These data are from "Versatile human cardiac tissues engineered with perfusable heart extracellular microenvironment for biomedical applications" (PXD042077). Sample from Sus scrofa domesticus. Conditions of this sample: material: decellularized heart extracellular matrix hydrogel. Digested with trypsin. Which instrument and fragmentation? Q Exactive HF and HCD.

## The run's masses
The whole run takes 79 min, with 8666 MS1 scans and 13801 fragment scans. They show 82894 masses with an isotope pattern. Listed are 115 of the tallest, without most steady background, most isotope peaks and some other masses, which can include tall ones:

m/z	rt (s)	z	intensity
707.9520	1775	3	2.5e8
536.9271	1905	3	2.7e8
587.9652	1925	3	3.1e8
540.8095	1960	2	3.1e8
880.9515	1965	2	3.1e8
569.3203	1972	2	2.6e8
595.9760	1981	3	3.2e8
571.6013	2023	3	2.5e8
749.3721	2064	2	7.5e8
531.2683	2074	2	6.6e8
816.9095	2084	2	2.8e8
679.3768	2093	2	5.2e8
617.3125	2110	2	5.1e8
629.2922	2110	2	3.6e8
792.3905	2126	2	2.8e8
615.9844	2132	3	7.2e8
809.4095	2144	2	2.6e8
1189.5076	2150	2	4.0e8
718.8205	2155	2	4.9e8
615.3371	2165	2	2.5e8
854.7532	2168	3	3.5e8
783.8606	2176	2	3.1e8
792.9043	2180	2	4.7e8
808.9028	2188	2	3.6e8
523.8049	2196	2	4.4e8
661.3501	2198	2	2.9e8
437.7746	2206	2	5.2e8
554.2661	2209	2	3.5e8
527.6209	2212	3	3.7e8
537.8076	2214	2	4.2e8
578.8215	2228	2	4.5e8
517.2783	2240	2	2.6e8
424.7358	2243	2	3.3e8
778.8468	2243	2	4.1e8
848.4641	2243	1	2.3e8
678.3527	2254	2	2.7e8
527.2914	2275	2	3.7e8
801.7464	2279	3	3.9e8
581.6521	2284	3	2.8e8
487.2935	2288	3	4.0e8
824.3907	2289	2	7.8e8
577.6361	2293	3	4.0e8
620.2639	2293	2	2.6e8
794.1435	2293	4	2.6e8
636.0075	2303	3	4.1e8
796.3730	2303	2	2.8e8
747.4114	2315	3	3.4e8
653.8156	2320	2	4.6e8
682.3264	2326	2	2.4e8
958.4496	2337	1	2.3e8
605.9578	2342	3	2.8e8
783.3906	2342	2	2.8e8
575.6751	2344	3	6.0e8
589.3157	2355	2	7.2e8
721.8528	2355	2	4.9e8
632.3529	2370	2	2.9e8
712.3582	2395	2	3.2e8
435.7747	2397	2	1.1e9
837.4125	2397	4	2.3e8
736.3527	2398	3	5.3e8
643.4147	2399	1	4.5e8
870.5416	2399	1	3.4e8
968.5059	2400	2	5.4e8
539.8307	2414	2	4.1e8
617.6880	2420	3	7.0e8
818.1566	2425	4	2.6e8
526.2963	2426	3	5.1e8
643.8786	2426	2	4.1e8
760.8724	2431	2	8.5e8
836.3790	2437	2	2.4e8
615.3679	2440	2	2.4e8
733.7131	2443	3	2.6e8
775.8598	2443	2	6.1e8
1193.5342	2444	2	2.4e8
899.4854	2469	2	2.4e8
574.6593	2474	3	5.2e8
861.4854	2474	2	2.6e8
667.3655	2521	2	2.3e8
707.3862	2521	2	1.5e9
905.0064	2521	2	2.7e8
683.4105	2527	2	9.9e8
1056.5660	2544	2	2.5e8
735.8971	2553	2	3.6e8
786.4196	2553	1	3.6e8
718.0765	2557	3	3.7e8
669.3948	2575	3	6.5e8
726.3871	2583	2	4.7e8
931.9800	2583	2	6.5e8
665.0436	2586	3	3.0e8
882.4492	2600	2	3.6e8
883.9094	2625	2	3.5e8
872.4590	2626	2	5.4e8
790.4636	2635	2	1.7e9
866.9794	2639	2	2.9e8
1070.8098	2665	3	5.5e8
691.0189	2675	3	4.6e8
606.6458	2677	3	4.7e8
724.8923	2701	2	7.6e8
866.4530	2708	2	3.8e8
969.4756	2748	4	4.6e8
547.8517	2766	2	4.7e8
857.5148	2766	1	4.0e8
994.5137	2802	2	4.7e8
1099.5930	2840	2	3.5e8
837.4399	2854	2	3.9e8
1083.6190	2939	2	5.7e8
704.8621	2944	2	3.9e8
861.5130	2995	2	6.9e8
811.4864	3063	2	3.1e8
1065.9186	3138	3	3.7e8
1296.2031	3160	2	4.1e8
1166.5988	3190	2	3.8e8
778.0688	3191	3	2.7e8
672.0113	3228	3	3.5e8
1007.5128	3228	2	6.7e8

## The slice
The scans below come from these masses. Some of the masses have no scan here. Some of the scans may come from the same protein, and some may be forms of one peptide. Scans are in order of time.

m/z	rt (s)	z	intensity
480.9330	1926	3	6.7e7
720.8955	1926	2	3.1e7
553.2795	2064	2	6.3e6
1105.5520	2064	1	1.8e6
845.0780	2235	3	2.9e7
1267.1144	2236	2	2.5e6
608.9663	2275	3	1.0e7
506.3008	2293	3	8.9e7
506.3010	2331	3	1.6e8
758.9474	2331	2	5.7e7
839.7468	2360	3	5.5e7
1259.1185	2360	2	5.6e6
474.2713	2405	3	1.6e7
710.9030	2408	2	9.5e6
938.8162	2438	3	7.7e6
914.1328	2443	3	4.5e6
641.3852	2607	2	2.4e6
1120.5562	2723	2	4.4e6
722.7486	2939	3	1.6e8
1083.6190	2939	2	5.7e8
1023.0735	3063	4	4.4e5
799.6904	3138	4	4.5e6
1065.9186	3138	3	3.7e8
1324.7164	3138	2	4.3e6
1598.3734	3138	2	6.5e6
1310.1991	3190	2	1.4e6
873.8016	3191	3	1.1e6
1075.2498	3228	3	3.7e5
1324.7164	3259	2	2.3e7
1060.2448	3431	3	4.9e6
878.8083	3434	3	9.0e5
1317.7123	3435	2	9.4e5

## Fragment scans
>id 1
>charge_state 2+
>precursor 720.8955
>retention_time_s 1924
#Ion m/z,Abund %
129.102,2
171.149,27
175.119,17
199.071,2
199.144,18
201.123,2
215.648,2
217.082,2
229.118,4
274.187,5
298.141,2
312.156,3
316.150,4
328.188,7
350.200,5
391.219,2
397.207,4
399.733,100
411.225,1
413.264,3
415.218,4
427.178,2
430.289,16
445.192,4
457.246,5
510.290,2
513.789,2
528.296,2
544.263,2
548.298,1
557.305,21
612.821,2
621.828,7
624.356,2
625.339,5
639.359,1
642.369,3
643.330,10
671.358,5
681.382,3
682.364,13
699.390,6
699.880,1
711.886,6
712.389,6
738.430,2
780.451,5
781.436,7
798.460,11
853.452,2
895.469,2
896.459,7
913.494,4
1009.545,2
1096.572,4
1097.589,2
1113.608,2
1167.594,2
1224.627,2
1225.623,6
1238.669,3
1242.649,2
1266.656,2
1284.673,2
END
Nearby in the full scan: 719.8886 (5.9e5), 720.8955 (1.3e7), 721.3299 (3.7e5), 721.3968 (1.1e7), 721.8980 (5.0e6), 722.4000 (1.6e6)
Marked peaks: a2 at 171.149; y1 at 175.119; internal ES-H2O at 199.071; b2 at 199.144; internal SL at 201.123; internal ES at 217.082; internal VE at 229.118; y2 at 274.187; internal VES-H2O at 298.141; internal VES at 316.150; b3 at 328.188; y6 2+ at 350.200; y7-NH3 2+ at 391.219; b4-H2O at 397.207; y7 2+ at 399.733; y3-NH3 at 413.264; b4 at 415.218; y3 at 430.289; internal ESLD at 445.192; y8 2+ at 457.246; b5-H2O at 510.290; y9 2+ at 513.789; y10-H2O 2+ at 548.298; y10 2+ at 557.305; y11-H2O 2+ at 612.821; y11 2+ at 621.828; y5-H2O at 624.356; y5-NH3 at 625.339; y5 at 642.369; b6 at 643.330; y12 2+ at 671.358; y6-H2O at 681.382; y6-NH3 at 682.364; y6 at 699.390; precursor-H2O 2+ at 711.886; precursor-NH3 2+ at 712.389; y7-H2O at 780.451; y7-NH3 at 781.436; y7 at 798.460; y8-H2O at 895.469; y8 at 913.494; y9-NH3 at 1009.545; y10-NH3 at 1096.572; y10 at 1113.608; b11 at 1167.594; y11-H2O at 1224.627; y11-NH3 at 1225.623; y11 at 1242.649
Leading candidate: VVESLDVGPDRVR
Probability correct: 0.99
Source protein: Collagen alpha-3(VI) chain (COL6A3, A0A8D0XST9)

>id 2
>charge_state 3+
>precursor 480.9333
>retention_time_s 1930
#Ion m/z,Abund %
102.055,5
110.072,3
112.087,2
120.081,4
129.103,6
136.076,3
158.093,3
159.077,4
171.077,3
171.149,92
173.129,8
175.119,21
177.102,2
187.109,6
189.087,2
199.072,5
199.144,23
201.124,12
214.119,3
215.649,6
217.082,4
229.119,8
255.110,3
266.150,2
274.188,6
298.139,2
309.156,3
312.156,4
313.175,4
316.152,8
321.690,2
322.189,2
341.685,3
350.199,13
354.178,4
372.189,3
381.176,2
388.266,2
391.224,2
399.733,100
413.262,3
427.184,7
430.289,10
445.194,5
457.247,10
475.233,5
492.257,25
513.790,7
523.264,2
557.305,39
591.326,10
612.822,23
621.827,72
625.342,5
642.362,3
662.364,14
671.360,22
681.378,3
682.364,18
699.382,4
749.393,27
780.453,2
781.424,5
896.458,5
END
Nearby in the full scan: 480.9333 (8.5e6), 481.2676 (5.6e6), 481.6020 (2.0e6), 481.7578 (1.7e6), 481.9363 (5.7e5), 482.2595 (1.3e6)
The same neutral mass as scan 1, in a different charge state and at about the same time. The peaks in common include that scan's y3, y6 2+, y7 2+, y8 2+, y9 2+, y10 2+, y11 2+ and y12 2+.
Marked peaks: immonium E at 102.055; immonium R-NH3 at 112.087; y1-NH3 at 158.093; a2 at 171.149; internal SL-CO at 173.129; y1 at 175.119; internal ES-CO at 189.087; internal ES-H2O at 199.072; b2 at 199.144; internal SL at 201.124; y3 2+ at 215.649; internal ES at 217.082; internal VE at 229.119; y2 at 274.188; internal VES-H2O at 298.139; y5-NH3 2+ at 313.175; internal VES at 316.152; y5 2+ at 321.690; y6-NH3 2+ at 341.685; y6 2+ at 350.199; y7-NH3 2+ at 391.224; y7 2+ at 399.733; y3-NH3 at 413.262; y3 at 430.289; internal ESLD at 445.194; y8 2+ at 457.247; y9 2+ at 513.790; y10 2+ at 557.305; y11-H2O 2+ at 612.822; y11 2+ at 621.827; y5-NH3 at 625.342; y12 2+ at 671.360; y6-H2O at 681.378; y6-NH3 at 682.364; y7-H2O at 780.453
Leading candidate: VVESLDVGPDRVR
Probability correct: 0.99
Source protein: Collagen alpha-3(VI) chain (COL6A3, A0A8D0XST9)

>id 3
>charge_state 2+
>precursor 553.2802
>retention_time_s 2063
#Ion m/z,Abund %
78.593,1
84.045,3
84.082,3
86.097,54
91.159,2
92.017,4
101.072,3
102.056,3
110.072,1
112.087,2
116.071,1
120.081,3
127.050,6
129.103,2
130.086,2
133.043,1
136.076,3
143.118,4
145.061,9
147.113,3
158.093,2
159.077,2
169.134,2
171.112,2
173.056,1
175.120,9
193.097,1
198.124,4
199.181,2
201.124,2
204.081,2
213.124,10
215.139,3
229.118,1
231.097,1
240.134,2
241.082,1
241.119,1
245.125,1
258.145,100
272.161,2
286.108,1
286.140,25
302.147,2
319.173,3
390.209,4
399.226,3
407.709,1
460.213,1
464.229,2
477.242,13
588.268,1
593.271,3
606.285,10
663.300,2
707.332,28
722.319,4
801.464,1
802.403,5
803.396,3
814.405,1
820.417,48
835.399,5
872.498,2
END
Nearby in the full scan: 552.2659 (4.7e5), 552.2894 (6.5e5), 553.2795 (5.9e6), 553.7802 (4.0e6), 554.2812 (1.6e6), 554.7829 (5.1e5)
Marked peaks: immonium E-H2O at 84.045; immonium L/I at 86.097; immonium E at 102.056; immonium R-NH3 at 112.087; a1 at 145.061; y1-NH3 at 158.093; internal SA at 159.077; b1 at 173.056; y1 at 175.120; internal LT at 215.139; internal TE at 231.097; y2-NH3 at 245.125; a2 at 258.145; b2 at 286.140; y3-NH3 at 302.147; y3 at 319.173; y4 at 390.209; b3 at 399.226; y5-NH3 at 460.213; y5 at 477.242; y6 at 606.285; y7 at 707.332; y8-H2O at 802.403; y8-NH3 at 803.396; y8 at 820.417
Leading candidate: (+57.02)-DILTESAGSR
Probability correct: 0.85
Runners-up: other - 0.15
Source protein: Collagen alpha-3(VI) chain (COL6A3, A0A8D0XST9)

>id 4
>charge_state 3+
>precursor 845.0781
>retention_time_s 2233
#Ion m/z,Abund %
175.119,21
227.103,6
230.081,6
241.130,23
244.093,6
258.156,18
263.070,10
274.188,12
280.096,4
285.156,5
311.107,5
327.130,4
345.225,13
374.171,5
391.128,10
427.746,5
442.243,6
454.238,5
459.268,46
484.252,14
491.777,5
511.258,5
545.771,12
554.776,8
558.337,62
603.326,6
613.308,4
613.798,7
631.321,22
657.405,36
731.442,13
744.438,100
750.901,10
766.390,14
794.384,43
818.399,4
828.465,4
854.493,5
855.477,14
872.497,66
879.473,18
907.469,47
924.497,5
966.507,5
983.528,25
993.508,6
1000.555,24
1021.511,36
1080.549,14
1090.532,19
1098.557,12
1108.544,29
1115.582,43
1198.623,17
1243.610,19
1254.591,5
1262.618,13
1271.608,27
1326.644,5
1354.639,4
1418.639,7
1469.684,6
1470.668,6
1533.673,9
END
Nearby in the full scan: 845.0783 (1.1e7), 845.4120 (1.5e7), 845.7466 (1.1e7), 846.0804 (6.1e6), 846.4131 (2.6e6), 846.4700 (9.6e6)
Marked peaks: y1 at 175.119; internal PE at 227.103; b2-NH3 at 241.130; internal DQ at 244.093; b2 at 258.156; internal M(+15.99)D at 263.070; y2 at 274.188; internal VNA at 285.156; internal YM(+15.99) at 311.107; y3 at 345.225; internal PEF at 374.171; internal M(+15.99)DQ at 391.128; y8-H2O 2+ at 427.746; y4-NH3 at 442.243; b7 2+ at 454.238; y4 at 459.268; b4 at 484.252; y9-H2O 2+ at 491.777; b8 2+ at 511.258; b9-H2O 2+ at 545.771; b9 2+ at 554.776; y5 at 558.337; a5 at 603.326; b5-H2O at 613.308; b5 at 631.321; y6 at 657.405; y7 at 744.438; a6 at 766.390; b6 at 794.384; y8-H2O at 854.493; y8-NH3 at 855.477; y8 at 872.497; a7 at 879.473; b7 at 907.469; y9-NH3 at 983.528; y9 at 1000.555; b8 at 1021.511; a9 at 1080.549; b9-H2O at 1090.532; y10-NH3 at 1098.557; b9 at 1108.544; y10 at 1115.582; y11-CH4SO at 1198.623; a10 at 1243.610; b10-NH3 at 1254.591; y11 at 1262.618; b10 at 1271.608; b11-CH4SO at 1354.639; b11 at 1418.639; b12 at 1533.673
Leading candidate: TRPEFYLNSYM(+15.99)DQQSVVNAVR
Probability correct: 0.99
Source protein: Collagen alpha-3(VI) chain (COL6A3, A0A8D0XST9)

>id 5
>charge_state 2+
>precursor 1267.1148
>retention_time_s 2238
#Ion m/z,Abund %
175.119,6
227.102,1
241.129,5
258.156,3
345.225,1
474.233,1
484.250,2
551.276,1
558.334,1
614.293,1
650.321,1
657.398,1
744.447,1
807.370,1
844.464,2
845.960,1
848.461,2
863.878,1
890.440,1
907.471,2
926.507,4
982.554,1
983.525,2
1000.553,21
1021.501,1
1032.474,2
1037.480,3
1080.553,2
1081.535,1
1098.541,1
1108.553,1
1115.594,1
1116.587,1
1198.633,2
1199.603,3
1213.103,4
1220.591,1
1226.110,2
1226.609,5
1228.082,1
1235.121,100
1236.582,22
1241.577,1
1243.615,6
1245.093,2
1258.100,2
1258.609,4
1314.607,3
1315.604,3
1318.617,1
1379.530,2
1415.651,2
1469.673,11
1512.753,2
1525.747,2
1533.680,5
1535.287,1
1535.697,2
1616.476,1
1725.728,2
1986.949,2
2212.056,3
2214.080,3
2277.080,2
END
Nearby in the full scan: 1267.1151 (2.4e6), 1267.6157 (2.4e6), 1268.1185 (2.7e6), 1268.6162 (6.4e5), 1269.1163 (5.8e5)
The same neutral mass as scan 4, in a different charge state and at about the same time. Shared peaks include that scan's b12, y1, y3, y5, y6, y7, y9 and y10.
Marked peaks: y1 at 175.119; b2-NH3 at 241.129; b2 at 258.156; y3 at 345.225; b4 at 484.250; y5 at 558.334; b5-NH3 at 614.293; internal PEFYL at 650.321; y6 at 657.398; y7 at 744.447; b7-NH3 at 890.440; b7 at 907.471; y9-H2O at 982.554; y9-NH3 at 983.525; y9 at 1000.553; b8 at 1021.501; a9 at 1080.553; y10-NH3 at 1098.541; b9 at 1108.553; y10 at 1115.594; precursor-CH4SO 2+ at 1235.121; precursor-H2O 2+ at 1258.100; precursor-NH3 2+ at 1258.609; b12-CH4SO at 1469.673; b12 at 1533.680; y19-CH4SO at 2212.056
Leading candidate: TRPEFYLNSYM(+15.99)DQQSVVNAVR
Probability correct: 0.99
Source protein: Collagen alpha-3(VI) chain (COL6A3, A0A8D0XST9)

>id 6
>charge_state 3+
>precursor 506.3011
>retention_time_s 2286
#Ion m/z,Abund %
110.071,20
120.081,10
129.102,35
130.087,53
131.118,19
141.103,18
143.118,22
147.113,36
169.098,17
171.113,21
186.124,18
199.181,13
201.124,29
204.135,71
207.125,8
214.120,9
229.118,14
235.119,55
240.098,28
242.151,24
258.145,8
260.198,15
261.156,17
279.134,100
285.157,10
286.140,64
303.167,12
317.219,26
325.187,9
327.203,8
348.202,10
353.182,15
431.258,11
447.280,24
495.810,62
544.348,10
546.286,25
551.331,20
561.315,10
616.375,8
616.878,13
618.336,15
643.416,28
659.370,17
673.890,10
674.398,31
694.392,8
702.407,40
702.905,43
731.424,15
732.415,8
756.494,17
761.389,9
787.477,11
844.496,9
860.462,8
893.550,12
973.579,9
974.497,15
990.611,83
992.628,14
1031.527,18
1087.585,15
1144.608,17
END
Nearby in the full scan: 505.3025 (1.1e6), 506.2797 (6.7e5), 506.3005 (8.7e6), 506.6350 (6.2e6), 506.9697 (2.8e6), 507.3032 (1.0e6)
Marked peaks: no assignments
Leading candidate: unidentified

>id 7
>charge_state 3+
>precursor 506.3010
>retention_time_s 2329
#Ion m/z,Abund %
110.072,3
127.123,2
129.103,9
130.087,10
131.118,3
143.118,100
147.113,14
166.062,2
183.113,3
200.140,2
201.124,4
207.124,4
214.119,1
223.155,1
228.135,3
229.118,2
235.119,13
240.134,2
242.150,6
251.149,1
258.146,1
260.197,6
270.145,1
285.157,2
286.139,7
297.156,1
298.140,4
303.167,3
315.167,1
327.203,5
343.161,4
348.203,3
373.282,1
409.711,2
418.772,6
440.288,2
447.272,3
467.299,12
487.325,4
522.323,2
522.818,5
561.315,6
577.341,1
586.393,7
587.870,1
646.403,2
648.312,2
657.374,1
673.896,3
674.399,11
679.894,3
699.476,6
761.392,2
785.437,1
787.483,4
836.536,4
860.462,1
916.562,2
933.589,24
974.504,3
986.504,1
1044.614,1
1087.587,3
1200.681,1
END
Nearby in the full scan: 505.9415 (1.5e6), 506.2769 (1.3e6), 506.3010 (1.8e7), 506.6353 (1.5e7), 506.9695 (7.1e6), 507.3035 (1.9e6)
Marked peaks: immonium H at 110.072; y1-H2O at 129.103; y1-NH3 at 130.087; a1 at 143.118; y1 at 147.113; a2 at 200.140; internal DL-CO at 201.124; internal PH-CO at 207.124; internal VN at 214.119; internal HI-CO at 223.155; b2 at 228.135; internal DL at 229.118; internal PH at 235.119; internal LQ at 242.150; internal HI at 251.149; y2 at 260.197; internal GDL at 286.139; a3 at 315.167; internal IVN at 327.203; b3 at 343.161; internal PHI at 348.203; y3 at 373.282; b7 2+ at 409.711; y7 2+ at 418.772; internal IVNL at 440.288; internal PHIV at 447.272; y8 2+ at 467.299; y4 at 487.325; y9-NH3 2+ at 522.818; internal PHIVN at 561.315; y5 at 586.393; y10 2+ at 587.870; y12 2+ at 673.896; internal PHIVNL at 674.399; y6 at 699.476; y7 at 836.536; y8-NH3 at 916.562; y8 at 933.589; y9-NH3 at 1044.614
Leading candidate: (+57.02)-IGDLQPHIVNLLK
Probability correct: 0.90
Source protein: Collagen alpha-3(VI) chain (COL6A3, A0A8D0XST9)

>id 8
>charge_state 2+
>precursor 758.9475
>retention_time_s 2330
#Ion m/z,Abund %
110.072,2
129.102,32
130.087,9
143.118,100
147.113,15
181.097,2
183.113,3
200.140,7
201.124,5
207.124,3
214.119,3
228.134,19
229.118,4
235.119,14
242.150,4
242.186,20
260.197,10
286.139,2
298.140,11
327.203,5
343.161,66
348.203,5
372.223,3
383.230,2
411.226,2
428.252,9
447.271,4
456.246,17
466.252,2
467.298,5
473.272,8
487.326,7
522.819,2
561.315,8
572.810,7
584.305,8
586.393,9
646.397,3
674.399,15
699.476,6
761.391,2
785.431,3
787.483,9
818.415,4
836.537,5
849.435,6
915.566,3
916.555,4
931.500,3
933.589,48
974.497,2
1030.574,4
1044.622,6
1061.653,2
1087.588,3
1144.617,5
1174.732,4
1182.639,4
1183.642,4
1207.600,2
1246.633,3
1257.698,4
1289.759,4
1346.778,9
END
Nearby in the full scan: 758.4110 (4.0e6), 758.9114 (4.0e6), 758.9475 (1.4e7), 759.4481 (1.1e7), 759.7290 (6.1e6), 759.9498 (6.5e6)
The same neutral mass as scan 7, at another charge and at about the same time. Shared peaks include that scan's y1, y2, y4, y5, y6, y7, y8 and y8 2+.
Marked peaks: immonium H at 110.072; y1-H2O at 129.102; y1-NH3 at 130.087; a1 at 143.118; y1 at 147.113; a2 at 200.140; internal DL-CO at 201.124; internal PH-CO at 207.124; internal VN at 214.119; b2 at 228.134; internal DL at 229.118; internal PH at 235.119; internal LQ at 242.150; y2-H2O at 242.186; y2 at 260.197; internal GDL at 286.139; internal IVN at 327.203; b3 at 343.161; internal PHI at 348.203; a4 at 428.252; internal PHIV at 447.271; b4 at 456.246; b8 2+ at 466.252; y8 2+ at 467.298; y4 at 487.326; y9-NH3 2+ at 522.819; internal PHIVN at 561.315; b10 2+ at 572.810; b5 at 584.305; y5 at 586.393; internal PHIVNL at 674.399; y6 at 699.476; b7 at 818.415; y7 at 836.537; y8-NH3 at 916.555; b8 at 931.500; y8 at 933.589; b9 at 1030.574; y9-NH3 at 1044.622; y9 at 1061.653; b10 at 1144.617; y10 at 1174.732; b11 at 1257.698; y11 at 1289.759; y12 at 1346.778
Leading candidate: (+57.02)-IGDLQPHIVNLLK
Probability correct: 0.90
Source protein: Collagen alpha-3(VI) chain (COL6A3, A0A8D0XST9)

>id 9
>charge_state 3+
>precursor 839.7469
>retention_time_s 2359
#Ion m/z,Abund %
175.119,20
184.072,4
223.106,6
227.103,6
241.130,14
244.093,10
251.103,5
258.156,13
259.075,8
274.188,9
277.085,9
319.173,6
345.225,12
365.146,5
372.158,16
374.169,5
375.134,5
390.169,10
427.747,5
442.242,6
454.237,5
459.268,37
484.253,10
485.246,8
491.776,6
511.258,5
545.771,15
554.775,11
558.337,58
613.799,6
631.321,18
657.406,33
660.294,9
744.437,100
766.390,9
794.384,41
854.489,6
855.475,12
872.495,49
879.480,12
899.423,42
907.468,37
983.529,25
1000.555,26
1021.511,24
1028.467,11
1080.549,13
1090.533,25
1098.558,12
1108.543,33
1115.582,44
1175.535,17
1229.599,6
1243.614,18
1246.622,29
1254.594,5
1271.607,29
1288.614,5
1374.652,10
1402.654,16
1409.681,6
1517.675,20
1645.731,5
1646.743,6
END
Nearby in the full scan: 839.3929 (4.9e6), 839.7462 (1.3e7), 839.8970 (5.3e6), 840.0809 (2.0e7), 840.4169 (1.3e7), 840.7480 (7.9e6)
Against scan 4, this peptide measures about 15.99 Da lighter. Recurring here: scan 4's y3, y4, y5, y6, y7, y8, y9 and y10. Moved by the same mass: scan 4's b11 to 1402.654, b12 to 1517.675, y11 to 1246.622.
Marked peaks: y1 at 175.119; internal PE at 227.103; b2-NH3 at 241.130; internal DQ at 244.093; internal SY at 251.103; b2 at 258.156; y2 at 274.188; y3 at 345.225; internal NSY at 365.146; internal PEF at 374.169; internal MDQ at 375.134; y8-H2O 2+ at 427.747; y4-NH3 at 442.242; b7 2+ at 454.237; y4 at 459.268; b4 at 484.253; y9-H2O 2+ at 491.776; b8 2+ at 511.258; b9-H2O 2+ at 545.771; b9 2+ at 554.775; y5 at 558.337; b5 at 631.321; y6 at 657.406; y7 at 744.437; a6 at 766.390; b6 at 794.384; y8-H2O at 854.489; y8-NH3 at 855.475; y8 at 872.495; b7 at 907.468; y9-NH3 at 983.529; y9 at 1000.555; b8 at 1021.511; a9 at 1080.549; b9-H2O at 1090.533; y10-NH3 at 1098.558; b9 at 1108.543; y10 at 1115.582; y11-NH3 at 1229.599; a10 at 1243.614; y11 at 1246.622; b10 at 1271.607; a11 at 1374.652; b11 at 1402.654; y12 at 1409.681; b12 at 1517.675; b13 at 1645.731; b13 isotope at 1646.743
Leading candidate: TRPEFYLNSYMDQQSVVNAVR
Probability correct: 0.99
Source protein: Collagen alpha-3(VI) chain (COL6A3, A0A8D0XST9)

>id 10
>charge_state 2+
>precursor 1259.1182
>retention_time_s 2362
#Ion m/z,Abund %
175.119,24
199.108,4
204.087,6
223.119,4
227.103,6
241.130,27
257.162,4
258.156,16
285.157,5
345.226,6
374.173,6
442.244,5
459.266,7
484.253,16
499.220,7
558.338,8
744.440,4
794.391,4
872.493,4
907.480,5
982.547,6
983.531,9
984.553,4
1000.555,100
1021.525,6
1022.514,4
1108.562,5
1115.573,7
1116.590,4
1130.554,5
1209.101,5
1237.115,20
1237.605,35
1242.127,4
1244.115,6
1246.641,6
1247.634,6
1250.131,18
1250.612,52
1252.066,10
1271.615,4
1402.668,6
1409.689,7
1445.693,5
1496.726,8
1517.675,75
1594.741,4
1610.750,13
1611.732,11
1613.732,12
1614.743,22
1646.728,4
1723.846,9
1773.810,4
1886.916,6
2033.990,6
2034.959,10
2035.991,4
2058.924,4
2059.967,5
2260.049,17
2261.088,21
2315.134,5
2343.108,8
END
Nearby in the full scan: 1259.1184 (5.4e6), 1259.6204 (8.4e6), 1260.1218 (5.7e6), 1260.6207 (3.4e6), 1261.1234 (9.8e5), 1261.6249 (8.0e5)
The same neutral mass as scan 9, at another charge and at about the same time. Shared peaks include that scan's y4, y5, y7, y8, y9, y10, y11 and y12.
Marked peaks: y1 at 175.119; internal PE-CO at 199.108; internal PE at 227.103; b2-NH3 at 241.130; y2-NH3 at 257.162; b2 at 258.156; internal VNA at 285.157; y3 at 345.226; internal PEF at 374.173; y4-NH3 at 442.244; y4 at 459.266; b4 at 484.253; y5 at 558.338; y7 at 744.440; b6 at 794.391; y8 at 872.493; b7 at 907.480; y9-H2O at 982.547; y9-NH3 at 983.531; y9 at 1000.555; b8 at 1021.525; b9 at 1108.562; y10 at 1115.573; y19 2+ at 1130.554; y11 at 1246.641; y11 isotope at 1247.634; precursor-H2O 2+ at 1250.131; precursor-NH3 2+ at 1250.612; b10 at 1271.615; b11 at 1402.668; y12 at 1409.689; y13 at 1496.726; b12 at 1517.675; y14 at 1610.750; y15 at 1723.846; b14 at 1773.810; y16 at 1886.916; y17 at 2033.990; b17 at 2058.924; y19 at 2260.049; a20 at 2315.134; b20 at 2343.108
Leading candidate: TRPEFYLNSYMDQQSVVNAVR
Probability correct: 0.99
Source protein: Collagen alpha-3(VI) chain (COL6A3, A0A8D0XST9)

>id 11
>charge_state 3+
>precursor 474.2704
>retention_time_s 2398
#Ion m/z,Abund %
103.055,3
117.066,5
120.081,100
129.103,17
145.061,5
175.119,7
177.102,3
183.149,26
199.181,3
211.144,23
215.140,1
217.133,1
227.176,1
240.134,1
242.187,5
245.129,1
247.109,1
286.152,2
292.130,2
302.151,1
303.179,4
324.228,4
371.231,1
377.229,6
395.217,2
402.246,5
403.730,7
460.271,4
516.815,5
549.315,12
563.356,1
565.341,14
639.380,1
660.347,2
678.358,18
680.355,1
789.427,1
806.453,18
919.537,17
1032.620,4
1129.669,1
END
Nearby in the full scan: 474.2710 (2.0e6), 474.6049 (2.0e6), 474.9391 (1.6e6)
Marked peaks: a2 at 117.066; immonium F at 120.081; b2 at 145.061; y1 at 175.119; internal PL-CO at 183.149; internal LL-CO at 199.181; internal PL at 211.144; internal FP-CO at 217.133; internal LL at 227.176; internal LK at 242.187; internal FP at 245.129; y2-NH3 at 286.152; b3 at 292.130; internal GFP at 302.151; y2 at 303.179; internal PLL at 324.228; internal LKE at 371.231; y9 3+ at 377.229; y6-NH3 2+ at 395.217; y3 at 402.246; y6 2+ at 403.730; y7 2+ at 460.271; y8 2+ at 516.815; y4 at 549.315; y9 2+ at 565.341; y5-H2O at 660.347; y5 at 678.358; y6-NH3 at 789.427; y6 at 806.453; y7 at 919.537; y8 at 1032.620; y9 at 1129.669
Leading candidate: SGFPLLKEFVQR
Probability correct: 0.99
Source protein: Collagen alpha-3(VI) chain (COL6A3, A0A8D0XST9)

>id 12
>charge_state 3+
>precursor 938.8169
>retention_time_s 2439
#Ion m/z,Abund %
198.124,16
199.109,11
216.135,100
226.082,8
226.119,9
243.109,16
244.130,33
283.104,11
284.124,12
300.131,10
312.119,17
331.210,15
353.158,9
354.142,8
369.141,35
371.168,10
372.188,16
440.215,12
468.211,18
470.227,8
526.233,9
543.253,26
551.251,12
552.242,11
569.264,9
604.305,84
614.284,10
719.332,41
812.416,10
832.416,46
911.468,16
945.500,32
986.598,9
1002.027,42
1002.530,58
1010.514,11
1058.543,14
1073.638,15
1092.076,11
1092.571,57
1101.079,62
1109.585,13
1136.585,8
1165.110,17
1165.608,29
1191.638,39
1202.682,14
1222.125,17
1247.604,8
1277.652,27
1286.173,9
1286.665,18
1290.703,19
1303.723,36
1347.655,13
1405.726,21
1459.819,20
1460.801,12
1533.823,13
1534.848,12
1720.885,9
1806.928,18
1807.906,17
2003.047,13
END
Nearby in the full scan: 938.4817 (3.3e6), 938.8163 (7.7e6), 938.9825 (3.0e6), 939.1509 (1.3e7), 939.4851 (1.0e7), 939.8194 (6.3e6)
Marked peaks: internal PT at 199.109; a2 at 216.135; b2-H2O at 226.119; internal QN at 243.109; b2 at 244.130; internal QNG at 300.131; y3 at 331.210; internal QNGA at 371.168; b3 at 372.188; internal PVSGE at 470.227; b5 at 543.253; y6 at 604.305; b6 at 614.284; y7 at 719.332; y8 at 832.416; y9 at 945.500; y19 2+ at 1002.027; y19 2+ isotope at 1002.530; y21-H2O 2+ at 1092.076; y10 at 1092.571; y21 2+ at 1101.079; y22 2+ at 1136.585; y23 2+ at 1165.110; y23 2+ isotope at 1165.608; y11 at 1191.638; y24 2+ at 1222.125; y25-NH3 2+ at 1277.652; y12 at 1290.703; y13 at 1405.726; y14 at 1533.823; y17 at 1806.928; y19 at 2003.047
Leading candidate: (+57.02)-SVQNGAPTPVSGEKDVVFLIDGSEGVR
Probability correct: 0.65
Runners-up: other - 0.35
Source protein: Collagen alpha-3(VI) chain (COL6A3, A0A8D0XST9), if the peptide is right

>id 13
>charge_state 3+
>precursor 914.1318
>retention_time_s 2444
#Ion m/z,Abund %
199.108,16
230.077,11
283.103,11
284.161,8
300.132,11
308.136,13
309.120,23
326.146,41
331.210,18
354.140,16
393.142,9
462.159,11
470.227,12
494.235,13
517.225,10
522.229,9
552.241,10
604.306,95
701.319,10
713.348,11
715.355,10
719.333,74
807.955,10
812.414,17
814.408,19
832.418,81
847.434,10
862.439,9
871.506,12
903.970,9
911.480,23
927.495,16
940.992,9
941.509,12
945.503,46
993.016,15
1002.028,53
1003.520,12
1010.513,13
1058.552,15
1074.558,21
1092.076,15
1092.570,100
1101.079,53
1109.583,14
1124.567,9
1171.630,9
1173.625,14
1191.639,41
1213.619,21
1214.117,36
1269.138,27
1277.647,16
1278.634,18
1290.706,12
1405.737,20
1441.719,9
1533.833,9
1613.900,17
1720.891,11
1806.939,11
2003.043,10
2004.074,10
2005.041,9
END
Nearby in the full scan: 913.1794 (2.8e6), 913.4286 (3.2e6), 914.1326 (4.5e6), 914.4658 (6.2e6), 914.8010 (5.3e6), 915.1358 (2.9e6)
Marked peaks: internal PT at 199.108; internal QN(-17.03)G at 283.103; internal PVS at 284.161; y3 at 331.210; internal QN(-17.03)GA at 354.140; internal PVSGE at 470.227; b6-H2O at 522.229; y6 at 604.306; y7-H2O at 701.319; y7 at 719.333; y8-H2O at 814.408; y8 at 832.418; y17 2+ at 903.970; y9-H2O at 927.495; y9 at 945.503; y19-H2O 2+ at 993.016; y19 2+ at 1002.028; y10-H2O at 1074.558; y21-H2O 2+ at 1092.076; y10 at 1092.570; y21 2+ at 1101.079; y11-H2O at 1173.625; y11 at 1191.639; y24 2+ at 1213.619; y24 2+ isotope at 1214.117; y25-NH3 2+ at 1269.138; y25 2+ at 1277.647; y12 at 1290.706; y13 at 1405.737; y14 at 1533.833; y17 at 1806.939; y19 at 2003.043; b20-NH3 at 2005.041
Leading candidate: SVQN(-17.03)GAPTPVSGEKDVVFLIDGSEGVR
Probability correct: 0.70
Runners-up: other - 0.30
Source protein: Collagen alpha-3(VI) chain (COL6A3, A0A8D0XST9), if the peptide is right

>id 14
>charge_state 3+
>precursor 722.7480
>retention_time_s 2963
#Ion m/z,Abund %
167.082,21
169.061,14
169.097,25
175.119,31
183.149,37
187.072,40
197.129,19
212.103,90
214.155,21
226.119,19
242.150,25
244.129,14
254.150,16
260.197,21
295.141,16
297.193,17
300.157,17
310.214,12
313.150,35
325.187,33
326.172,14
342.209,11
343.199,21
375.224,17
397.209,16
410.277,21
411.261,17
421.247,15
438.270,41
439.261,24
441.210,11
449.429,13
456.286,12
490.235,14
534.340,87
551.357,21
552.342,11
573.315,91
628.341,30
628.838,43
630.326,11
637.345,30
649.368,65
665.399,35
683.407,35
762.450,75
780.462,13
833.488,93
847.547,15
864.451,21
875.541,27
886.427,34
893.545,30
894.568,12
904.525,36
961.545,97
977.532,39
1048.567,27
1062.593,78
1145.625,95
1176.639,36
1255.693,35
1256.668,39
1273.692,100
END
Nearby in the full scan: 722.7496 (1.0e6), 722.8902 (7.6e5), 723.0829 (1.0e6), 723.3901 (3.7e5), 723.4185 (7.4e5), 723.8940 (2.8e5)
Marked peaks: y1 at 175.119; internal PN at 212.103; a2 at 214.155; b2 at 242.150; internal PNT-H2O at 295.141; internal ALD at 300.157; internal PNT at 313.150; y5 2+ at 325.187; b3-NH3 at 326.172; b3 at 343.199; b4-H2O at 438.270; internal PNTGA at 441.210; b4 at 456.286; y4 at 534.340; b5-H2O at 551.357; b5-NH3 at 552.342; y12-H2O 2+ at 628.341; y12-NH3 2+ at 628.838; y12 2+ at 637.345; y5 at 649.368; b7-H2O at 665.399; b7 at 683.407; y6 at 762.450; b8 at 780.462; y7 at 833.488; b9-H2O at 875.541; b9 at 893.545; y8 at 904.525; y9 at 961.545; y10 at 1062.593; y11 at 1176.639; y12-NH3 at 1256.668; y12 at 1273.692
Leading candidate: QLTLLGGPIPNTGAALDFVLR
Probability correct: 0.99
Source protein: Collagen alpha-3(VI) chain (COL6A3, A0A8D0XST9)

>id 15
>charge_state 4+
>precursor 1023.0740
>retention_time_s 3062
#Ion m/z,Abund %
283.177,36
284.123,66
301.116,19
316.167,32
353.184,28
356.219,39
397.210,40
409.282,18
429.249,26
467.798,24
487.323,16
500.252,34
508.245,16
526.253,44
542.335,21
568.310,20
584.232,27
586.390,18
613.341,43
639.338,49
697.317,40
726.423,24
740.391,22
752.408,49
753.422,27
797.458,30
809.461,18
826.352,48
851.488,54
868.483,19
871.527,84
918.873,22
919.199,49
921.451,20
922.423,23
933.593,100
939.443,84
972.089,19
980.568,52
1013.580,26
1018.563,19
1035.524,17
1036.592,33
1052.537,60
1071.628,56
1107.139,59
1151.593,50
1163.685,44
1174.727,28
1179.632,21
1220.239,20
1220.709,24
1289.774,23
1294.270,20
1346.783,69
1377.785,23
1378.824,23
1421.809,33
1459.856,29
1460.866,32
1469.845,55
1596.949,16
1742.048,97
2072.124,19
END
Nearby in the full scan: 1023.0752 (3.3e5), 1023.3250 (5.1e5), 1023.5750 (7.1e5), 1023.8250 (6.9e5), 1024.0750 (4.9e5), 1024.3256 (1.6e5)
Compared with scan 7, the neutral mass is about 2572.39 Da heavier. Recurring here: scan 7's y4, y5 and y8.
Marked peaks: internal PK(+57.02) at 283.177; internal ADP at 284.123; b3 at 301.116; internal PAF at 316.167; internal PSPA at 353.184; internal LEL at 356.219; internal PGEL at 397.210; internal PAFI at 429.249; y4 at 487.323; internal PSPAF at 500.252; internal PGELE at 526.253; internal PAFIL at 542.335; internal PK(+57.02)IGD at 568.310; b6 at 584.232; y5 at 586.390; internal PGELEL at 639.338; b7 at 697.317; b8 at 826.352; y15 2+ at 871.527; y25 3+ at 918.873; y25 3+ isotope at 919.199; b9-NH3 at 922.423; y8 at 933.593; b9 at 939.443; precursor-H2O 4+ at 1018.563; b10 at 1052.537; y19 2+ at 1071.628; y20 2+ at 1107.139; b11 at 1151.593; y21 2+ at 1163.685; y10 at 1174.727; y22 2+ at 1220.239; y11 at 1289.774; y12 at 1346.783; y25 2+ at 1377.785; y13 at 1459.856; y13 isotope at 1460.866; y27 2+ at 1469.845; y15 at 1742.048
Leading candidate: NADPGELELIVPSPAFILAAESLPK(+57.02)IGDLQPHIVNLLK
Probability correct: 0.70
Runners-up: other - 0.30
Source protein: Collagen alpha-3(VI) chain (COL6A3, A0A8D0XST9), if the peptide is right

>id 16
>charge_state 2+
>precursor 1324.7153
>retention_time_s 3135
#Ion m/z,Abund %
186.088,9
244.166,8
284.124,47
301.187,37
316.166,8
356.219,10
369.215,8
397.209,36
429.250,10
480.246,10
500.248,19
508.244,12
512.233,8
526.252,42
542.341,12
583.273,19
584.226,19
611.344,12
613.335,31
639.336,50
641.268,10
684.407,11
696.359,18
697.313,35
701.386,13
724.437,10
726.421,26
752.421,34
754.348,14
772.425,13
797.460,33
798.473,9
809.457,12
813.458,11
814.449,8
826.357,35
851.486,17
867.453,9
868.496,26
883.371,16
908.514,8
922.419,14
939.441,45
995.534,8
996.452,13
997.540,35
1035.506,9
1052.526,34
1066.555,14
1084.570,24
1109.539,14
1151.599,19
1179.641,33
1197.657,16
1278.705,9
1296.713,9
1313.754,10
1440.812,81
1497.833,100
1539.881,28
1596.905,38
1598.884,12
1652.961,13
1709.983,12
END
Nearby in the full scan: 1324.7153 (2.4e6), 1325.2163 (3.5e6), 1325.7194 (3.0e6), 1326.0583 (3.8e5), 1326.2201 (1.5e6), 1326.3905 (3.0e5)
Marked peaks: b2 at 186.088; internal ADP at 284.124; y2 at 301.187; internal PAF at 316.166; internal LEL at 356.219; internal PGEL at 397.209; internal PAFI at 429.250; internal PSPAF at 500.248; internal PGELE at 526.252; b6 at 584.226; internal PSPAFI at 613.335; internal PGELEL at 639.336; b7 at 697.313; y6 at 701.386; y7 at 772.425; b8 at 826.357; b9-NH3 at 922.419; b9 at 939.441; b10-NH3 at 1035.506; b10 at 1052.526; b11 at 1151.599; y12-NH3 at 1296.713; y12 at 1313.754; y14 at 1497.833; y15 at 1596.905; y16 at 1709.983
Leading candidate: NADPGELELIVPSPAFILAAESLPK(+57.02)
Probability correct: 0.15
Runners-up: NADPGELELIVPSPAFILAAE(+57.02)SLPK - 0.15; other - 0.70
Source protein: Collagen alpha-3(VI) chain (COL6A3, A0A8D0XST9), if the peptide is right

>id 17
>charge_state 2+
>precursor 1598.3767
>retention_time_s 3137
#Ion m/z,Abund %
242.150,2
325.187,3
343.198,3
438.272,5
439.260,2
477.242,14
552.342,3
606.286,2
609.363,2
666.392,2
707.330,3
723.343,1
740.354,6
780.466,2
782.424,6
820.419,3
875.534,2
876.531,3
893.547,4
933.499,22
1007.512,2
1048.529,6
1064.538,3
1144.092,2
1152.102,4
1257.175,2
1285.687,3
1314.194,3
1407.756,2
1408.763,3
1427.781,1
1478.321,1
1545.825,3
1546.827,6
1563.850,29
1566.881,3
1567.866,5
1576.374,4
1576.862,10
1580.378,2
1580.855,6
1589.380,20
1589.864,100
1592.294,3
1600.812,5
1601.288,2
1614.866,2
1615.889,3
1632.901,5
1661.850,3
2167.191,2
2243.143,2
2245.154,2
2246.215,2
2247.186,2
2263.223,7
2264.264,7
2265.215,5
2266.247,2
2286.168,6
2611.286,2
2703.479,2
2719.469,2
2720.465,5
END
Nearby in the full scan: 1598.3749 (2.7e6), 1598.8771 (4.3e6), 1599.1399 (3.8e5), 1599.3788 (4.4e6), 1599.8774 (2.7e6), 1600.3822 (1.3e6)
Relative to scan 14, the neutral mass is about 1029.52 Da heavier. The peaks in common include scan 14's b2, b3, b8 and b9. Shifted by that mass, divided by the ion's charge: that scan's y4 to 1563.850 (y14 here), y12 2+ to 1152.102 (y22 2+ here).
Marked peaks: b2 at 242.150; b3-H2O at 325.187; b3 at 343.198; b4-H2O at 438.272; b4-NH3 at 439.260; y5 at 477.242; b5-NH3 at 552.342; y6 at 606.286; b6-NH3 at 609.363; y7 at 707.330; b8 at 780.466; y8 at 820.419; b9-H2O at 875.534; b9-NH3 at 876.531; b9 at 893.547; y9 at 933.499; y10 at 1048.529; y22 2+ at 1152.102; y24 2+ at 1257.175; y25 2+ at 1285.687; y26 2+ at 1314.194; y14-H2O at 1545.825; y14-NH3 at 1546.827; y14 at 1563.850; precursor-H2O 2+ at 1589.380; precursor-NH3 2+ at 1589.864; b17-NH3 at 1615.889; b17 at 1632.901; y15-NH3 at 1661.850; b22-NH3 at 2246.215; b22 at 2263.223; y22-NH3 at 2286.168
Leading candidate: QLTLLGGPIPNTGAALDFVLRDILTESAGSR
Probability correct: 0.90
Source protein: Collagen alpha-3(VI) chain (COL6A3, A0A8D0XST9)

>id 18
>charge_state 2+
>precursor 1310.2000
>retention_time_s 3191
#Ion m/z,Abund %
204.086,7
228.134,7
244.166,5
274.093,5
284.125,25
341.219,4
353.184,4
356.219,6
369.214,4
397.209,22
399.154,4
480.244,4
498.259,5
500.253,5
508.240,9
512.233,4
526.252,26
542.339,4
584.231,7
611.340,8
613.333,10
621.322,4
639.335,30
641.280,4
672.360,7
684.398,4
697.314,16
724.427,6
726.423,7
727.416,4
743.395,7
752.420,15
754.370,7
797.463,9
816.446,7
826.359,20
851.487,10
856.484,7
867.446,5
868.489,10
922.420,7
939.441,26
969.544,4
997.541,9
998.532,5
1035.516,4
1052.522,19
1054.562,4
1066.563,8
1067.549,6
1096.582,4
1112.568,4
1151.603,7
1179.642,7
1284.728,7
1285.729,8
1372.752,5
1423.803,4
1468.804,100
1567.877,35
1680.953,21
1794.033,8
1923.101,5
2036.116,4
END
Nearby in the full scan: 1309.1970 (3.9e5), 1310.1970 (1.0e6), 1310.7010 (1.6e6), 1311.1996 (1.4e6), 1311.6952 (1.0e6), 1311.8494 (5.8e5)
Marked peaks: y2 at 244.166; internal ADP at 284.125; internal PSPA at 353.184; internal LEL at 356.219; internal PGEL at 397.209; internal DPGE at 399.154; internal PSPAF at 500.253; internal PGELE at 526.252; internal PAFIL at 542.339; b6 at 584.231; internal PSPAFI at 613.333; internal PGELEL at 639.335; y6 at 672.360; b7 at 697.314; y7 at 743.395; b8 at 826.359; y8 at 856.484; b9-NH3 at 922.420; b9 at 939.441; y9 at 969.544; b10-NH3 at 1035.516; b10 at 1052.522; b11 at 1151.603; y12 at 1284.728; y12 isotope at 1285.729; y14 at 1468.804; y15 at 1567.877; y16 at 1680.953; y17 at 1794.033; y18 at 1923.101
Leading candidate: NADPGELELIVPSPAFILAAES(+27.99)LPK
Probability correct: 0.85
Runners-up: other - 0.15
Source protein: Collagen alpha-3(VI) chain (COL6A3, A0A8D0XST9)

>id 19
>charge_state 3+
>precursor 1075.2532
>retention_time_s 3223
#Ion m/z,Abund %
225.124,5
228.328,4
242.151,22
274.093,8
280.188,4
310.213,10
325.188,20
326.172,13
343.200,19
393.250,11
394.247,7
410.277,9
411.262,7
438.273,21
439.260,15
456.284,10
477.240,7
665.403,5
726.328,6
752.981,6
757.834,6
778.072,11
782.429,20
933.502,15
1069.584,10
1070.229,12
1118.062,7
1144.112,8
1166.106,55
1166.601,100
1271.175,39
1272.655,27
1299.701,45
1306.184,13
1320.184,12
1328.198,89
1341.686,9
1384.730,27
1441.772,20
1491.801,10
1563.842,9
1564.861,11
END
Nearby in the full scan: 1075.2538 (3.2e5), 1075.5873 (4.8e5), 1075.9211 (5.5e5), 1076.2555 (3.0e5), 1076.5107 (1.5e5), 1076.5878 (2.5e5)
Marked peaks: b2-NH3 at 225.124; b2 at 242.151; b3-H2O at 325.188; b3-NH3 at 326.172; b3 at 343.200; b4-H2O at 438.273; b4-NH3 at 439.260; b4 at 456.284; y5 at 477.240; b7-H2O at 665.403; y14 2+ at 782.429; y9 at 933.502; precursor-NH3 3+ at 1069.584; y22 2+ at 1166.106; y22 2+ isotope at 1166.601; y24 2+ at 1271.175; y26 2+ at 1328.198; y27 2+ at 1384.730; y29 2+ at 1491.801; y14 at 1563.842
Leading candidate: QLTLLGGPIPNT(+27.99)GAALDFVLRDILTESAGSR
Probability correct: 0.35
Runners-up: other - 0.65
Source protein: Collagen alpha-3(VI) chain (COL6A3, A0A8D0XST9), if the peptide is right

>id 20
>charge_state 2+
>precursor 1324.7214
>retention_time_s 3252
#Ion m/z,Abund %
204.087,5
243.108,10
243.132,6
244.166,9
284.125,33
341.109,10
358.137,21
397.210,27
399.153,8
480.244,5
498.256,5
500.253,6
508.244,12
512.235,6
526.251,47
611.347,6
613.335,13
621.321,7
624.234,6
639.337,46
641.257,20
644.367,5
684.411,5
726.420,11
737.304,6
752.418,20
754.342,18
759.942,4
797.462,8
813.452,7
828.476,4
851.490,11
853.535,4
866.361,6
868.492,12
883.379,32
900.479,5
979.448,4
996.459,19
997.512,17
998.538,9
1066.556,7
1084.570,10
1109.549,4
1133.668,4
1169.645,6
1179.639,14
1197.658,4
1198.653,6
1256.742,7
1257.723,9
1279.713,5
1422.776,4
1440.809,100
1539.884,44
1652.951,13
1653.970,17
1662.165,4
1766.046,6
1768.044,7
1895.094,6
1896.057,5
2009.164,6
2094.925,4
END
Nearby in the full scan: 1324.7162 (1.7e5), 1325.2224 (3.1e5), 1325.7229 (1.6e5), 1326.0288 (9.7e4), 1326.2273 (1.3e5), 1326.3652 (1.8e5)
Marked peaks: b2 at 243.108; internal EL at 243.132; y2 at 244.166; internal ADP at 284.125; b3-NH3 at 341.109; b3 at 358.137; internal PGEL at 397.210; internal DPGE at 399.153; internal PSPAF at 500.253; internal PGELE at 526.251; internal PSPAFI at 613.335; b6-NH3 at 624.234; internal PGELEL at 639.337; b6 at 641.257; y6 at 644.367; b7-NH3 at 737.304; b7 at 754.342; y8 at 828.476; b8-NH3 at 866.361; b8 at 883.379; b9-NH3 at 979.448; b9 at 996.459; b10 at 1109.549; y12 at 1256.742; y14-H2O at 1422.776; y14 at 1440.809; y15 at 1539.884; y16 at 1652.951; y17 at 1766.046; y18 at 1895.094
Leading candidate: (+57.02)-NADPGELELIVPSPAFILAAESLPK
Probability correct: 0.40
Runners-up: other - 0.60
Source protein: Collagen alpha-3(VI) chain (COL6A3, A0A8D0XST9), if the peptide is right

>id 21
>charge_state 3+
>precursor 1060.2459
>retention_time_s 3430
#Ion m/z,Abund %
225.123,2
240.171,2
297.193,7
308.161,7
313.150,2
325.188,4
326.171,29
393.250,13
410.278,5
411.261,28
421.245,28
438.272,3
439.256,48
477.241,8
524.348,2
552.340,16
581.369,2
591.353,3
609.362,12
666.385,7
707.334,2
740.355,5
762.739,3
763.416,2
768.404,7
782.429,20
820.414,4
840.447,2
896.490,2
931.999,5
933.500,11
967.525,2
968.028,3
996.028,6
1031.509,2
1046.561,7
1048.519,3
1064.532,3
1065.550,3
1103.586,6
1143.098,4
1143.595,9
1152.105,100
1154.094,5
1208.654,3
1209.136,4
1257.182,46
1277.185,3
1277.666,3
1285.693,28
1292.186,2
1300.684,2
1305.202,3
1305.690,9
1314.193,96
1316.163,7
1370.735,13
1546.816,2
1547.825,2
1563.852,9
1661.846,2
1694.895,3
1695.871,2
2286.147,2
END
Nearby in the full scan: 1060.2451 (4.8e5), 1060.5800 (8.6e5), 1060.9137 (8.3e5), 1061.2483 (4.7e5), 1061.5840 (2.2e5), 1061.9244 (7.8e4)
Against scan 17, the neutral mass is about 17.02 Da lighter. Shared peaks include that scan's y8, y9, y10, y14, y22 2+, y24 2+, y25 2+ and y26 2+. Shifted by that mass: that scan's b2 to 225.123, b3 to 326.171.
Marked peaks: b2 at 225.123; b3-H2O at 308.161; internal PNT at 313.150; internal IPN at 325.188; b3 at 326.171; a4 at 411.261; b4-H2O at 421.245; b4 at 439.256; y5 at 477.241; a5 at 524.348; b5 at 552.340; a6 at 581.369; b6-H2O at 591.353; b6 at 609.362; b7 at 666.385; y7 at 707.334; y14 2+ at 782.429; y8 at 820.414; y16 2+ at 896.490; y17 2+ at 931.999; y9 at 933.500; y18 2+ at 967.525; y18 2+ isotope at 968.028; y19 2+ at 996.028; y10-NH3 at 1031.509; y20 2+ at 1046.561; y10 at 1048.519; y21 2+ at 1103.586; y22-H2O 2+ at 1143.098; y22-NH3 2+ at 1143.595; y22 2+ at 1152.105; y23 2+ at 1208.654; y24 2+ at 1257.182; y25-NH3 2+ at 1277.185; y25 2+ at 1285.693; y12-NH3 at 1300.684; y26-H2O 2+ at 1305.202; y26-NH3 2+ at 1305.690; y26 2+ at 1314.193; y27 2+ at 1370.735; y14-NH3 at 1546.816; y14-NH3 isotope at 1547.825; y14 at 1563.852; y15-NH3 at 1661.846; y22-NH3 at 2286.147
Leading candidate: (-17.03)-QLTLLGGPIPNTGAALDFVLRDILTESAGSR
Probability correct: 0.99
Source protein: Collagen alpha-3(VI) chain (COL6A3, A0A8D0XST9)

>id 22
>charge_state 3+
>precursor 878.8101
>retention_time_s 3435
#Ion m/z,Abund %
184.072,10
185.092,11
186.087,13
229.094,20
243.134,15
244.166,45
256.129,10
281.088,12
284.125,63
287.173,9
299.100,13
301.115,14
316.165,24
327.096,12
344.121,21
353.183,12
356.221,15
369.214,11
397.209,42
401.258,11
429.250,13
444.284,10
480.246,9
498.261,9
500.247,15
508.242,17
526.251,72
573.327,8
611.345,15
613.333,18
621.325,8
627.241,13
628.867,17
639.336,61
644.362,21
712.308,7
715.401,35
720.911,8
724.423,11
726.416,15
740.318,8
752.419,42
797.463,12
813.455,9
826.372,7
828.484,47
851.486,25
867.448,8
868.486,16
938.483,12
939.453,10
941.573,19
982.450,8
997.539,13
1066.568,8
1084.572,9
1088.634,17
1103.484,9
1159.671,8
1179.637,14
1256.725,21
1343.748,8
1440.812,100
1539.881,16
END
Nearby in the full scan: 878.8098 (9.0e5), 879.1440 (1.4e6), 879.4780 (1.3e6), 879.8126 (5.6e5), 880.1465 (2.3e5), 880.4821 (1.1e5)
Marked peaks: b2 at 229.094; y2 at 244.166; internal SPA at 256.129; internal ADP at 284.125; internal PAF at 316.165; b3-NH3 at 327.096; b3 at 344.121; internal PSPA at 353.183; internal LEL at 356.221; internal PGEL at 397.209; internal PAFI at 429.250; y4 at 444.284; internal PGELE at 526.251; y5 at 573.327; internal PSPAFI at 613.333; b6 at 627.241; y12 2+ at 628.867; internal PGELEL at 639.336; y6 at 644.362; y7 at 715.401; y14 2+ at 720.911; b7 at 740.318; y8 at 828.484; y9 at 941.573; b9 at 982.450; y10 at 1088.634; y11 at 1159.671; y12 at 1256.725; y13 at 1343.748; y14 at 1440.812; y15 at 1539.881
Leading candidate: (+43.01)-NADPGELELIVPSPAFILAAESLPK
Probability correct: 0.80
Runners-up: other - 0.20
Source protein: Collagen alpha-3(VI) chain (COL6A3, A0A8D0XST9), if the peptide is right

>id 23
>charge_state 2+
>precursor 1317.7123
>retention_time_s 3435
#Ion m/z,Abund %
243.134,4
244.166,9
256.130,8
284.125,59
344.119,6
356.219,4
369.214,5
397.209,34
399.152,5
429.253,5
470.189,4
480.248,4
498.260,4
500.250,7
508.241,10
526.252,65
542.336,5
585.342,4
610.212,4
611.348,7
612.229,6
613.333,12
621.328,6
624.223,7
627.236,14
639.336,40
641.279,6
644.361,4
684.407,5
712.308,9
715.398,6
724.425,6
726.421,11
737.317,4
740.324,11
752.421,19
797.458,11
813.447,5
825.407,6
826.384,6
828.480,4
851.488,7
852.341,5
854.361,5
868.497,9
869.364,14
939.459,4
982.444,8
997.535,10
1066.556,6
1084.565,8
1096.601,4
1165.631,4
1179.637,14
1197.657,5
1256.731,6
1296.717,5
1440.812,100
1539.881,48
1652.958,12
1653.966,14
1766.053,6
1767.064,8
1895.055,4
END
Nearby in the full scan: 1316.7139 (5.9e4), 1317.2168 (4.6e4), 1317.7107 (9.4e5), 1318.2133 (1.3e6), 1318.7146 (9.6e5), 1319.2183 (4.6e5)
Marked peaks: y2 at 244.166; internal SPA at 256.130; internal ADP at 284.125; b3 at 344.119; internal LEL at 356.219; internal PGEL at 397.209; internal DPGE at 399.152; internal PAFI at 429.253; internal PSPAF at 500.250; internal PGELE at 526.252; internal PAFIL at 542.336; b6-NH3 at 610.212; internal PSPAFI at 613.333; b6 at 627.236; internal PGELEL at 639.336; y6 at 644.361; y7 at 715.398; b7 at 740.324; y8 at 828.480; b8-NH3 at 852.341; b8 at 869.364; b9 at 982.444; y12 at 1256.731; y14 at 1440.812; y15 at 1539.881; y16 at 1652.958; y16 isotope at 1653.966; y17 at 1766.053; y17 isotope at 1767.064
Leading candidate: (+43.01)-NADPGELELIVPSPAFILAAESLPK
Probability correct: 0.80
Runners-up: other - 0.20
Source protein: Collagen alpha-3(VI) chain (COL6A3, A0A8D0XST9), if the peptide is right

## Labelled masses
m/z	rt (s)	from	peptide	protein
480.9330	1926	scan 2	VVESLDVGPDRVR	COL6A3
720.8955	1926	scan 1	VVESLDVGPDRVR	COL6A3
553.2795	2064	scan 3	(+57.02)-DILTESAGSR	COL6A3
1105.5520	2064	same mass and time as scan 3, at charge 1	(+57.02)-DILTESAGSR	COL6A3
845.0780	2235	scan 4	TRPEFYLNSYM(+15.99)DQQSVVNAVR	COL6A3
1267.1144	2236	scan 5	TRPEFYLNSYM(+15.99)DQQSVVNAVR	COL6A3
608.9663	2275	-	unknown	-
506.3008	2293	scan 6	unknown	-
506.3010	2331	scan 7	(+57.02)-IGDLQPHIVNLLK	COL6A3
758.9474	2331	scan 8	(+57.02)-IGDLQPHIVNLLK	COL6A3
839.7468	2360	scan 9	TRPEFYLNSYMDQQSVVNAVR	COL6A3
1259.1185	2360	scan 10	TRPEFYLNSYMDQQSVVNAVR	COL6A3
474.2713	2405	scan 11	SGFPLLKEFVQR	COL6A3
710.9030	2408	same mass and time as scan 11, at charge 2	SGFPLLKEFVQR	COL6A3
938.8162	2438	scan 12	(+57.02)-SVQNGAPTPVSGEKDVVFLIDGSEGVR (uncertain)	COL6A3, if the peptide is right
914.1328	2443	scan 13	SVQN(-17.03)GAPTPVSGEKDVVFLIDGSEGVR (uncertain)	COL6A3, if the peptide is right
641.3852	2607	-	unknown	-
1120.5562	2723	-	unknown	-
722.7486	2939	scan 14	QLTLLGGPIPNTGAALDFVLR	COL6A3
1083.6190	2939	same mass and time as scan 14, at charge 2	QLTLLGGPIPNTGAALDFVLR	COL6A3
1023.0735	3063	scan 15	NADPGELELIVPSPAFILAAESLPK(+57.02)IGDLQPHIVNLLK (uncertain)	COL6A3, if the peptide is right
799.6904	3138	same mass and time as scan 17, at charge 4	QLTLLGGPIPNTGAALDFVLRDILTESAGSR	COL6A3
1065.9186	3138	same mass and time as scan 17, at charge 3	QLTLLGGPIPNTGAALDFVLRDILTESAGSR	COL6A3
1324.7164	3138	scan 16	NADPGELELIVPSPAFILAAESLPK(+57.02) (only a guess)	COL6A3, if the peptide is right
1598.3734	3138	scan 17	QLTLLGGPIPNTGAALDFVLRDILTESAGSR	COL6A3
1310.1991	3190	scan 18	NADPGELELIVPSPAFILAAES(+27.99)LPK	COL6A3
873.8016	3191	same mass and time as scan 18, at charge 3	NADPGELELIVPSPAFILAAES(+27.99)LPK	COL6A3
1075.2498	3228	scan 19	QLTLLGGPIPNT(+27.99)GAALDFVLRDILTESAGSR (only a guess)	COL6A3, if the peptide is right
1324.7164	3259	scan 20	(+57.02)-NADPGELELIVPSPAFILAAESLPK (only a guess)	COL6A3, if the peptide is right
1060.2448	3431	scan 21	(-17.03)-QLTLLGGPIPNTGAALDFVLRDILTESAGSR	COL6A3
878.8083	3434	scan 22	(+43.01)-NADPGELELIVPSPAFILAAESLPK (uncertain)	COL6A3, if the peptide is right
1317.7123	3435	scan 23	(+43.01)-NADPGELELIVPSPAFILAAESLPK (uncertain)	COL6A3, if the peptide is right

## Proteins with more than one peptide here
- Scans 1, 2, 3, 4, 5, 7, 8, 9, 10, 11, 14, 17, 18 and 21: 8 peptides of Collagen alpha-3(VI) chain (COL6A3, A0A8D0XST9). These scans cover residues 976-1013, 1041-1065 and 1075-1126 of its 3191 residues. Scans 12, 13, 15, 16, 19, 20, 22 and 23 may belong here too.